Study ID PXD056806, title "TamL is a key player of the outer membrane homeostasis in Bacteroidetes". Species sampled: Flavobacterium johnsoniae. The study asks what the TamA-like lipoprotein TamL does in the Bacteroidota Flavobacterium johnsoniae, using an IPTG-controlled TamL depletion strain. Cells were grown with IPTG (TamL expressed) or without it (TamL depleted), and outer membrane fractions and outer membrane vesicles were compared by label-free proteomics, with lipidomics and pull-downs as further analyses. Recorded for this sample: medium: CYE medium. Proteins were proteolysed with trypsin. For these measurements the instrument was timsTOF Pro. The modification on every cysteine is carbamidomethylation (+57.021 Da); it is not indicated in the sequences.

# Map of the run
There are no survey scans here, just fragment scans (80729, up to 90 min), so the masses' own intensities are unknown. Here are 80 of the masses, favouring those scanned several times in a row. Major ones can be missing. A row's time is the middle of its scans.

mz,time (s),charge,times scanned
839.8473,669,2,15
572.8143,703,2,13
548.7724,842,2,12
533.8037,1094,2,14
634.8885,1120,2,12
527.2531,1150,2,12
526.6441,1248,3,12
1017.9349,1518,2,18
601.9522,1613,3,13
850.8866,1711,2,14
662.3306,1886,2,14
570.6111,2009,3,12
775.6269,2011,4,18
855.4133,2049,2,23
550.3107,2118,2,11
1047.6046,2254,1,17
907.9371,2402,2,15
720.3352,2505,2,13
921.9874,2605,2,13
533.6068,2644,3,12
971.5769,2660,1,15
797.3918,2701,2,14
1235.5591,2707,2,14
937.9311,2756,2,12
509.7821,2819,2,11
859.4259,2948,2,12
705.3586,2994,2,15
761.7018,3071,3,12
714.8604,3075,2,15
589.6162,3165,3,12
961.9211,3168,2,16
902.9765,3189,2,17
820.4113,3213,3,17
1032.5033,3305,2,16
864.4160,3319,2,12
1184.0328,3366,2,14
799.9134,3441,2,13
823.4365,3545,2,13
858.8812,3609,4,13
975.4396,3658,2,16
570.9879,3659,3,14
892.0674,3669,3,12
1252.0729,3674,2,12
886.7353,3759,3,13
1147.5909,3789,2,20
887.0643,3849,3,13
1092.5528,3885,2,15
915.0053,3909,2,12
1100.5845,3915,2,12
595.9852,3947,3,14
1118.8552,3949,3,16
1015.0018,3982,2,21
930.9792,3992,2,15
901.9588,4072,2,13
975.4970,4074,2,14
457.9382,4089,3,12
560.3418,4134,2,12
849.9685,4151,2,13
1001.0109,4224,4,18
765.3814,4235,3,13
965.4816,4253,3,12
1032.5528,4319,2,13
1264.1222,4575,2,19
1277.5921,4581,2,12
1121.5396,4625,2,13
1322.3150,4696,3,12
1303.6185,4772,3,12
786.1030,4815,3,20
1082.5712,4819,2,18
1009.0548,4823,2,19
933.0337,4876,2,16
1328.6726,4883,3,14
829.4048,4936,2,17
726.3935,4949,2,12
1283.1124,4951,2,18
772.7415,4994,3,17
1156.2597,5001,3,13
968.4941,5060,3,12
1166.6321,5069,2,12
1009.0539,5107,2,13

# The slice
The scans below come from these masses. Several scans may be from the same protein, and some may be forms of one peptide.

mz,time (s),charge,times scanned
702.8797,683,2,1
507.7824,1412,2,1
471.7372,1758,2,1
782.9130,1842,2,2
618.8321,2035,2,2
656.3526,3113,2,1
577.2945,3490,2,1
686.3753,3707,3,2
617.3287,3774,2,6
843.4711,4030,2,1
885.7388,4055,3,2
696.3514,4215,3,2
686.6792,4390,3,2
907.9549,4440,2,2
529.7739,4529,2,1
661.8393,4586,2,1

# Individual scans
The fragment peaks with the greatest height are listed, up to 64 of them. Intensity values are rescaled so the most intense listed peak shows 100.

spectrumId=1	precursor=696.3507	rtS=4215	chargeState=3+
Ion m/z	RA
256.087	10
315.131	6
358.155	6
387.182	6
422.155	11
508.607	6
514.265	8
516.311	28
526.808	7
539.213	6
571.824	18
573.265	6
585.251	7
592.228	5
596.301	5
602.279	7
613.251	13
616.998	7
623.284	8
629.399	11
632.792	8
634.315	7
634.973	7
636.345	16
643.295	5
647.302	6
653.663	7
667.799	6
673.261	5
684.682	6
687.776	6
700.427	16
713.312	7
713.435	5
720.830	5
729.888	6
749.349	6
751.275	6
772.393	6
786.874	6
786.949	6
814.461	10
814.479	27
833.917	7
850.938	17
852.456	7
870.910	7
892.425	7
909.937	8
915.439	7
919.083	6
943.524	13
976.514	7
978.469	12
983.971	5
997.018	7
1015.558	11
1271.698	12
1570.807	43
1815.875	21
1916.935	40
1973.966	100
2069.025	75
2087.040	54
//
Candidate: IGTDENWEKAENAIINAAK
P(correct): 0.99
Source protein: Threonine--tRNA ligase (thrS, A5FP01)
What each peak is: 1973.97 y18 | 2087.04 precursor | 1916.94 y17 | 516.31 y5 | 814.48 y8 | 1815.88 y16 | 571.82 y11++ | 850.94 y15++ | 636.35 y12++ | 700.43 y7 | 613.25 b6-NH3 | 943.52 y9 | 978.47 y18-H2O++ | 1271.70 y12 | 629.40 y6 | 833.92 b15-H2O++ | 315.13 int(AEN) | 387.18 b4 | 720.83 b13-H2O++

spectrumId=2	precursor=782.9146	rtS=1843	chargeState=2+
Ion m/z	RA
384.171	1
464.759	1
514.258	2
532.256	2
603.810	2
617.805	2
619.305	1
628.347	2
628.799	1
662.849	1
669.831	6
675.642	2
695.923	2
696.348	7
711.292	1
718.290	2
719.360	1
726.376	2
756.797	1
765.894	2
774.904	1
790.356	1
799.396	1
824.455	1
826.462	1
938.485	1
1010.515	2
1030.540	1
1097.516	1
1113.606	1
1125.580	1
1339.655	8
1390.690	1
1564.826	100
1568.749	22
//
Candidate: ILSQNANKPFNYR
P(correct): 0.90
Source protein: Ribonuclease R (rnr, A0A1M5HMR3)
What each peak is: 1564.83 precursor | 696.35 y5 | 669.83 y11++ | 726.38 y12++ | 617.81 y10-NH3++ | 938.49 y7 | 1113.61 b10

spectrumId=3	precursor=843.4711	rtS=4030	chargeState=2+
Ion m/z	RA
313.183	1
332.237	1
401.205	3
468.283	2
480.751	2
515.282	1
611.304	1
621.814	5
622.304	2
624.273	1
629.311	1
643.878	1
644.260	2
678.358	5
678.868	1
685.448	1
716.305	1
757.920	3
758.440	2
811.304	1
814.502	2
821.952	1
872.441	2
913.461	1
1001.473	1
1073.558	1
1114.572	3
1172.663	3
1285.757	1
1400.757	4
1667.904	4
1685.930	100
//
Candidate: ATIDLDDKELQIAIK
P(correct): 0.99
Source protein: Outer membrane transport energization protein ExbD (Fjoh_0492, A5FMP3)
What each peak is: 1685.93 precursor | 621.81 b11++ | 678.36 b12++ | 1400.76 y12 | 1172.66 y10 | 1114.57 b10 | 401.21 b4 | 872.44 b8 | 814.50 y7 | 685.45 y6 | 1285.76 y11 | 611.30 b6-H2O | 629.31 b6 | 1001.47 b9

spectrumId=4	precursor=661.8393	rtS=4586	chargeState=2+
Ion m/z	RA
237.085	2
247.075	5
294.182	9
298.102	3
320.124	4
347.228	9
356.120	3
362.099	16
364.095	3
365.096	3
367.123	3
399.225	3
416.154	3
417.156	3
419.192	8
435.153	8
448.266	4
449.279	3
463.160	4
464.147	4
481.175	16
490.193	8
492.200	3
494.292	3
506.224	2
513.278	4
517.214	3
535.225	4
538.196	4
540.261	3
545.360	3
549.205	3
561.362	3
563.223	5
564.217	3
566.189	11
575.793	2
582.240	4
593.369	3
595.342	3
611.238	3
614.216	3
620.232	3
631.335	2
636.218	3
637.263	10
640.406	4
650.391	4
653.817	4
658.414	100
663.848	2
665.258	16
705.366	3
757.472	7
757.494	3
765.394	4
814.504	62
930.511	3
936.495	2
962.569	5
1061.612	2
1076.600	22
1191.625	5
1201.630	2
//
Candidate: MDDFGVPITSLK
P(correct): 0.99
Source protein: Outer membrane transport energization protein ExbD (Fjoh_0492, A5FMP3)
What each peak is: 658.41 y6 | 814.50 y8 | 1076.60 y10 | 665.26 b6 | 362.10 b3 | 566.19 b5 | 637.26 a6 | 347.23 y3 | 435.15 int(DDFG) | 419.19 int(DFGV) | 757.47 y7 | 247.08 b2 | 1191.63 y11 | 320.12 int(DFG) | 538.20 a5 | 640.41 y6-H2O | 561.36 y5 | 399.23 int(PITS)

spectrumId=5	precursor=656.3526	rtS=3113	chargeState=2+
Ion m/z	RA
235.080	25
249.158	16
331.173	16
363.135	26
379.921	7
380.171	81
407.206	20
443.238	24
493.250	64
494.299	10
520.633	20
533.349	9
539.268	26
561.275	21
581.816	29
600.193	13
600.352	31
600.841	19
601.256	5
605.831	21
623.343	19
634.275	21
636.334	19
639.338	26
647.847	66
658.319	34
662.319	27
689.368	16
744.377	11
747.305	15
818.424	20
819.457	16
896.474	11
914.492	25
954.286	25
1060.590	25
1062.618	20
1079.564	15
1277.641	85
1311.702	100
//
Candidate: NHQIPVEIFSK
P(correct): 0.99
Source protein: Phosphoribosylglycinamide formyltransferase (purN, A0A1M5HCP1)
What each peak is: 1311.70 precursor | 380.17 b3 | 647.85 precursor-NH3++ | 493.25 b4 | 363.14 b3-NH3 | 235.08 b2-NH3 | 1060.59 y9 | 818.42 b7 | 623.34 y5 | 819.46 y7 | 689.37 b6 | 494.30 y4

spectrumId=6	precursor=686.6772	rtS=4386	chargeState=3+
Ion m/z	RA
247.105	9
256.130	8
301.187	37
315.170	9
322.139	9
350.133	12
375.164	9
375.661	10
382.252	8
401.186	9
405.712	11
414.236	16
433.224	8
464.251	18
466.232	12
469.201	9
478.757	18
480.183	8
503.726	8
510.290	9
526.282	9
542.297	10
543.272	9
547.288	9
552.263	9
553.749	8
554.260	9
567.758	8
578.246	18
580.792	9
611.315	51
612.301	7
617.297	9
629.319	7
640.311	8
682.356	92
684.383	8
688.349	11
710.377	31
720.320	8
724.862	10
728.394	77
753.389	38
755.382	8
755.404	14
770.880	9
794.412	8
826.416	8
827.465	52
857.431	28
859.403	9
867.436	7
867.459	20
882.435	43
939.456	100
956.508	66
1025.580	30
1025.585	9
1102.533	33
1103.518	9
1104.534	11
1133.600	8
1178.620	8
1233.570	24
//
Candidate: DKGLNTVVEYGEAAFYGPK
P(correct): 0.99
Source protein: Threonine--tRNA ligase (thrS, A5FP01)
What each peak is: 939.46 y9 | 682.36 y6 | 728.39 b7 | 956.51 b9 | 827.47 b8 | 611.32 y5 | 882.44 y8 | 753.39 y7 | 301.19 y3 | 1102.53 y10 | 710.38 b7-H2O | 478.76 b9++ | 464.25 y4 | 414.24 b4 | 350.13 int(EYG) | 315.17 b6++ | 256.13 b5-NH3++ | 629.32 b6 | 612.30 b6-NH3

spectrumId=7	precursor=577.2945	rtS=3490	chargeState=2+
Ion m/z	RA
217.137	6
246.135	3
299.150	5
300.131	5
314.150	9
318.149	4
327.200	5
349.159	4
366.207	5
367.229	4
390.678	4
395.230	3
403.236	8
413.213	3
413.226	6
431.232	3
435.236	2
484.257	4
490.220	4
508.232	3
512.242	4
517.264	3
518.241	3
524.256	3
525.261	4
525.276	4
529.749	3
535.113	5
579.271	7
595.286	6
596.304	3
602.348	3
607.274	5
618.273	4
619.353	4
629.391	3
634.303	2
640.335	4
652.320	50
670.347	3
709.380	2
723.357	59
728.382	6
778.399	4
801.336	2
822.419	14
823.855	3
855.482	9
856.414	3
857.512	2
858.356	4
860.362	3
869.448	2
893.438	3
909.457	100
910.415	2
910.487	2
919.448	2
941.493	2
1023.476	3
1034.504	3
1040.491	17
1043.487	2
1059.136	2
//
Candidate: IMSVAGAYWR
P(correct): 0.99
Source protein: Threonine--tRNA ligase (thrS, A5FP01)
What each peak is: 909.46 y8 | 723.36 y6 | 652.32 y5 | 1040.49 y9 | 822.42 y7 | 314.15 b3-H2O | 403.24 a4 | 217.14 a2 | 512.24 y9-NH3++ | 318.15 y5-NH3++ | 484.26 b5-H2O | 524.26 y3 | 1023.48 y9-NH3 | 431.23 b4

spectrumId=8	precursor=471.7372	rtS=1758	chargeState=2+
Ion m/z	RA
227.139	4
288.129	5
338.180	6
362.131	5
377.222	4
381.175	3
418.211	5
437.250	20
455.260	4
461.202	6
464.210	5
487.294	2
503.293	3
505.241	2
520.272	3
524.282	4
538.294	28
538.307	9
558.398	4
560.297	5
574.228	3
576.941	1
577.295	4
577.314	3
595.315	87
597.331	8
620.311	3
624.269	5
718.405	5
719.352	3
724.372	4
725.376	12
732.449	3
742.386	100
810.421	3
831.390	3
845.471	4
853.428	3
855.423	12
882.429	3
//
Candidate: AEFGTVYR
P(correct): 0.99
Source protein: Threonine--tRNA ligase (thrS, A5FP01)
What each peak is: 742.39 y6 | 595.32 y5 | 538.29 y4 | 437.25 y3 | 338.18 y2 | 724.37 y6-H2O | 577.31 y5-H2O

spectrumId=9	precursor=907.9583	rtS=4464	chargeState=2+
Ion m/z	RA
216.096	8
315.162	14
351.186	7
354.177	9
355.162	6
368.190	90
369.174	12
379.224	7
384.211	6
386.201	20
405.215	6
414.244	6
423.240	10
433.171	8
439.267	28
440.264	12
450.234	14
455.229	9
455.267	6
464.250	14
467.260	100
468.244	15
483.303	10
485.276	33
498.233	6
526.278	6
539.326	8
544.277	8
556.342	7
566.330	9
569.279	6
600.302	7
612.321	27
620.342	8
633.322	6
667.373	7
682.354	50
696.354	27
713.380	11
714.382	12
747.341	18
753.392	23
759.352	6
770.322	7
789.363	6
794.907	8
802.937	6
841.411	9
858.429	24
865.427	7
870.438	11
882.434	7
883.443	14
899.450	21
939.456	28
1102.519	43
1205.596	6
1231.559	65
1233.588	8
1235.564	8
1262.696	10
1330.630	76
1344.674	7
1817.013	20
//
Compared with scan 6, the neutral mass is about 243.11 Da lighter. The peaks in common include that scan's y4, y6, y7, y8, y9 and y10. Moved by the same mass: scan 6's b6 to 386.20 (b4 here), b7 to 485.28 (b5 here).
Candidate: GLNTVVEYGEAAFYGPK
P(correct): 0.90
Source protein: Threonine--tRNA ligase (thrS, A5FP01)
What each peak is: 467.26 b5-H2O | 368.19 b4-H2O | 1330.63 y12 | 1231.56 y11 | 682.35 y6 | 1102.52 y10 | 485.28 b5 | 939.46 y9 | 696.35 b7-NH3 | 858.43 b8-H2O | 753.39 y7 | 386.20 b4 | 468.24 b5-NH3 | 464.25 y4 | 369.17 b4-NH3 | 870.44 y16-H2O++ | 713.38 b7 | 566.33 b6-H2O | 216.10 int(NT) | 882.43 y8

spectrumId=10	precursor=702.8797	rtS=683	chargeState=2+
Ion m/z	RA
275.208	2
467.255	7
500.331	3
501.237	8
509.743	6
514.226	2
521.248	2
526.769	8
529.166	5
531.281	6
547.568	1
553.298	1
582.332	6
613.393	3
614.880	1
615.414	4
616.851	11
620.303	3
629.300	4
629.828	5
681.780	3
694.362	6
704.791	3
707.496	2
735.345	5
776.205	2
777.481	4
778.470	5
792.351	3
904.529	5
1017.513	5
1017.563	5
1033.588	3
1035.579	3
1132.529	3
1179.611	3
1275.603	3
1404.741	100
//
Candidate: GDAKEQYPQIKK
P(correct): 0.99
Source protein: Outer membrane transport energization protein ExbD (Fjoh_0492, A5FMP3)
What each peak is: 616.85 y10++ | 501.24 b5 | 694.36 precursor-NH3++ | 904.53 y7 | 629.83 b11++ | 629.30 b6 | 613.39 y5 | 792.35 b7 | 1033.59 y8 | 275.21 y2

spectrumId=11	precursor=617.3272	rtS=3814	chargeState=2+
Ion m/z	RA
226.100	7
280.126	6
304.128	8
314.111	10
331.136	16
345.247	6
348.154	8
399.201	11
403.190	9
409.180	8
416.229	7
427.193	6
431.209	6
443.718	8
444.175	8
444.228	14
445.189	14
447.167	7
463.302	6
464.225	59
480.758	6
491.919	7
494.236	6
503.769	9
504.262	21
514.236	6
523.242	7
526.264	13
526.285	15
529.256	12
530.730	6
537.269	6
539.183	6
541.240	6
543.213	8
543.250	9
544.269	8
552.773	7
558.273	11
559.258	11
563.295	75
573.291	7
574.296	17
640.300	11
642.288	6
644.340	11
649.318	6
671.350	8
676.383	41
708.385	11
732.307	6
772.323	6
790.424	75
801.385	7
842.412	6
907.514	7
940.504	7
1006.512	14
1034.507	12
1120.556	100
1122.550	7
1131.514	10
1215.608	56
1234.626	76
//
Candidate: INS[-18.0106]FNLVTGMR
P(correct): 0.90
Source protein: Outer membrane transport energization protein ExbD (Fjoh_0492, A5FMP3)
What each peak is: 1120.56 y10 | 790.42 y7 | 563.30 y5 | 464.23 y4 | 676.38 y6 | 444.23 b4 | 1006.51 y9 | 558.27 b5 | 503.77 y9++ | 671.35 b6 | 416.23 a4 | 280.13 b3-NH3 | 541.24 b5-NH3 | 427.19 b4-NH3

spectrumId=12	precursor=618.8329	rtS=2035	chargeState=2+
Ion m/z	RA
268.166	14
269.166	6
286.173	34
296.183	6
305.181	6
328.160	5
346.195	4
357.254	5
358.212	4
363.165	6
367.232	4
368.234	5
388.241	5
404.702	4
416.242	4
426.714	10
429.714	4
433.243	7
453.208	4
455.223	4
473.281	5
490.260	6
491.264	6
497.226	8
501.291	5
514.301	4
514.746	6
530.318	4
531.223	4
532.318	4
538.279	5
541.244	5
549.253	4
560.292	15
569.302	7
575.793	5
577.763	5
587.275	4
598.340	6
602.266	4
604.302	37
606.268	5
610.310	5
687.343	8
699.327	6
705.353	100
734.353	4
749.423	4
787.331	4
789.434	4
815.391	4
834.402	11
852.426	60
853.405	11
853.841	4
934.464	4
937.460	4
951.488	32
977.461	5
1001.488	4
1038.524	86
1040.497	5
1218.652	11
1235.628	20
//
Candidate: VVSVFTNNASAK
P(correct): 0.99
Source protein: Phosphoribosylglycinamide formyltransferase (purN, A0A1M5HCP1)
What each peak is: 705.35 y7 | 1038.52 y10 | 852.43 y8 | 604.30 y6 | 286.17 b3 | 951.49 y9 | 560.29 y11-H2O++ | 268.17 b3-H2O | 834.40 y8-H2O | 426.71 y8++ | 687.34 y7-H2O | 569.30 y11++ | 433.24 int(VSVF) | 363.17 int(FTN) | 305.18 y3 | 490.26 y5 | 610.31 precursor-NH3++ | 934.46 y9-NH3 | 587.28 y6-NH3 | 358.21 y4-H2O | 367.23 b4-H2O | 514.30 b5-H2O | 532.32 b5 | 1001.49 b10-H2O

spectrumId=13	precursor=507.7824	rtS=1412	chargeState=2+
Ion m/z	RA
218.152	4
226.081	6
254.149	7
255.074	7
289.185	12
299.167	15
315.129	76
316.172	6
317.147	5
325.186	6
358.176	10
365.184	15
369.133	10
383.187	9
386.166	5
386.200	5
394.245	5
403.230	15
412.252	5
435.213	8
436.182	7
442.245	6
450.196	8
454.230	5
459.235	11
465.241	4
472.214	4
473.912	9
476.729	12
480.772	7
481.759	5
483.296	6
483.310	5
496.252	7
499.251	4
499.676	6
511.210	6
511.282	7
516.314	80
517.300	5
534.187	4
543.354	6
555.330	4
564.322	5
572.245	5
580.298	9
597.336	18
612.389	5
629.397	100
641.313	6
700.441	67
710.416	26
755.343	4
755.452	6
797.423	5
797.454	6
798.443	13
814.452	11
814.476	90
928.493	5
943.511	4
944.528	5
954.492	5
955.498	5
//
Compared with scan 1, this peptide measures about 1072.48 Da lighter. Recurring here: scan 1's y5, y6, y7, y8 and y9.
Candidate: AENAIINAAK
P(correct): 0.99
Source protein: Threonine--tRNA ligase (thrS, A5FP01)
What each peak is: 629.40 y6 | 814.48 y8 | 516.31 y5 | 315.13 b3 | 700.44 y7 | 403.23 y4 | 289.19 y3 | 797.45 y8-NH3 | 386.17 b4 | 386.20 y4-NH3 | 412.25 int(NAII) | 797.42 b8 | 218.15 y2 | 499.25 b5 | 943.51 y9

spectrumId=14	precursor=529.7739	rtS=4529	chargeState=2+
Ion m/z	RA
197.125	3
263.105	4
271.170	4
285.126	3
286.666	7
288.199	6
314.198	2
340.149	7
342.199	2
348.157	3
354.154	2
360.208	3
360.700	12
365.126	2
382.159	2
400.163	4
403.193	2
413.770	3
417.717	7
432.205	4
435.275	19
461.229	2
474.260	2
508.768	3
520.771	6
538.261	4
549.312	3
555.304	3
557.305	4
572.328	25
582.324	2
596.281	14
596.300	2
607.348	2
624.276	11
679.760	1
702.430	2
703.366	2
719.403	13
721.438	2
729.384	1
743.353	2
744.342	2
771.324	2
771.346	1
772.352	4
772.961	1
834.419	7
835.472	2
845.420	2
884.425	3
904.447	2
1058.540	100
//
Candidate: [-17.0265]-QLDFHFLR
P(correct): 0.99
Source protein: Ribonuclease R (rnr, A0A1M5HMR3)
What each peak is: 1058.54 precursor | 572.33 y4 | 435.28 y3 | 596.28 a5 | 719.40 y5 | 624.28 b5 | 834.42 y6 | 286.67 y4++ | 417.72 y6++ | 340.15 b3 | 288.20 y2 | 520.77 precursor-H2O++ | 432.21 int(FHF) | 400.16 int(DFH) | 555.30 y4-NH3 | 360.21 y5++ | 197.13 a2 | 884.43 b7 | 743.35 a6 | 474.26 y7++ | 771.35 b6

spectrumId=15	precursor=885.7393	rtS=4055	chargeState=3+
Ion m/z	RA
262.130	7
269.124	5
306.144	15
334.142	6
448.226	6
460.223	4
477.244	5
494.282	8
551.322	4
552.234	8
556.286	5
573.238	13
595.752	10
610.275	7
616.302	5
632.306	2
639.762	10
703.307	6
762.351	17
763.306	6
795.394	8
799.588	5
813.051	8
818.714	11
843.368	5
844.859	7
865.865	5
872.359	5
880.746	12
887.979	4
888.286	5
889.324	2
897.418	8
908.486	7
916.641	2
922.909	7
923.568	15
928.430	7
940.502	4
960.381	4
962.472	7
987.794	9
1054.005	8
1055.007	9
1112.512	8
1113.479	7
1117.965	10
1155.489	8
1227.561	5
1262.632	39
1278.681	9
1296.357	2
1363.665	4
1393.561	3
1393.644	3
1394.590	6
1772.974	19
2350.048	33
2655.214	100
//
Candidate: GFTQDDAHIFCTPEQLDEEFKK
P(correct): 0.90
Source protein: Threonine--tRNA ligase (thrS, A5FP01)
What each peak is: 2655.21 precursor | 1262.63 y10 | 2350.05 y19 | 762.35 y12++ | 306.14 b3 | 1054.01 y17++ | 795.39 y6 | 908.49 y7 | 865.87 b15-NH3++ | 872.36 b8 | 551.32 y4 | 1363.67 y11 | 1393.56 b12

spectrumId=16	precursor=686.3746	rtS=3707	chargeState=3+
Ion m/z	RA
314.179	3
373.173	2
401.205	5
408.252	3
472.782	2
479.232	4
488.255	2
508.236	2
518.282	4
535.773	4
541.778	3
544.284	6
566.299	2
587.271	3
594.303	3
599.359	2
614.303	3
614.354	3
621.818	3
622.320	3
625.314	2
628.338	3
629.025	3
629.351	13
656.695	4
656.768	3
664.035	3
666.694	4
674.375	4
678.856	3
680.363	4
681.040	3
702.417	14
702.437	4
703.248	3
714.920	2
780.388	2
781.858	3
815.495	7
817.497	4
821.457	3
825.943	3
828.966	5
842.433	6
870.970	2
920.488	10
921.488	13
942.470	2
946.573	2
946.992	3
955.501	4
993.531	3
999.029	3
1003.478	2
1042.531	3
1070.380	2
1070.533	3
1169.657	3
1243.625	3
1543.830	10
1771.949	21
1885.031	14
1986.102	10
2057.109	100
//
Against scan 3, this peptide measures about 371.17 Da heavier. Recurring here: scan 3's b4 and b11++. Moved by the same mass: that scan's y10 to 1543.83 (y14 here), y12 to 1771.95 (y16 here).
Candidate: ATIDLDDKELQIAIKGDAK
P(correct): 0.99
Source protein: Outer membrane transport energization protein ExbD (Fjoh_0492, A5FMP3)
What each peak is: 2057.11 precursor | 1771.95 y16 | 702.42 y7 | 1885.03 y17 | 920.49 b17++ | 1986.10 y18 | 1543.83 y14 | 815.50 y8 | 828.97 y15++ | 401.21 b4 | 680.36 precursor-H2O+++ | 946.99 b18-H2O++ | 622.32 b11++ M+1 | 408.25 y8++ | 621.82 b11++ | 825.94 b15-NH3++ | 993.53 y18++ | 614.35 y6-NH3 | 373.17 y4-NH3 | 714.92 y13++

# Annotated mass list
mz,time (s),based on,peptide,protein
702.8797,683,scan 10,GDAKEQYPQIKK,Outer membrane transport energization protein ExbD (A5FMP3)
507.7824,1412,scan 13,AENAIINAAK,thrS
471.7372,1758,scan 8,AEFGTVYR,thrS
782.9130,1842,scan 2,ILSQNANKPFNYR,rnr
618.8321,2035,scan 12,VVSVFTNNASAK,purN
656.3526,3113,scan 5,NHQIPVEIFSK,purN
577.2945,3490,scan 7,IMSVAGAYWR,thrS
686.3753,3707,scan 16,ATIDLDDKELQIAIKGDAK,Outer membrane transport energization protein ExbD (A5FMP3)
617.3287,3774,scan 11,INS[-18.0106]FNLVTGMR,Outer membrane transport energization protein ExbD (A5FMP3)
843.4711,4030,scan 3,ATIDLDDKELQIAIK,Outer membrane transport energization protein ExbD (A5FMP3)
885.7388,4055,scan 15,GFTQDDAHIFCTPEQLDEEFKK,thrS
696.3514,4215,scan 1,IGTDENWEKAENAIINAAK,thrS
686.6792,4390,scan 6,DKGLNTVVEYGEAAFYGPK,thrS
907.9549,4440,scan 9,GLNTVVEYGEAAFYGPK,thrS
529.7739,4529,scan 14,[-17.0265]-QLDFHFLR,rnr
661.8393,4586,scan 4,MDDFGVPITSLK,Outer membrane transport energization protein ExbD (A5FMP3)

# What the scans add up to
- Scans 1, 6, 7, 8, 9, 13 and 15: 7 peptides of Threonine--tRNA ligase (thrS, A5FP01). These scans cover residues 195-204, 357-364, 379-400 and 433-470 of its 648 residues.
- Scans 2 and 14: 2 peptides of Ribonuclease R (rnr, A0A1M5HMR3). These scans cover residues 22-34 and 716-723 of its 726 residues.
- Scans 3, 4, 10, 11 and 16: 5 peptides of Outer membrane transport energization protein ExbD (Fjoh_0492, A5FMP3). These scans cover residues 110-121, 158-184 and 194-204 of its 208 residues.
- Scans 5 and 12: 2 peptides of Phosphoribosylglycinamide formyltransferase (purN, A0A1M5HCP1). These scans cover residues 30-41 and 48-58 of its 189 residues.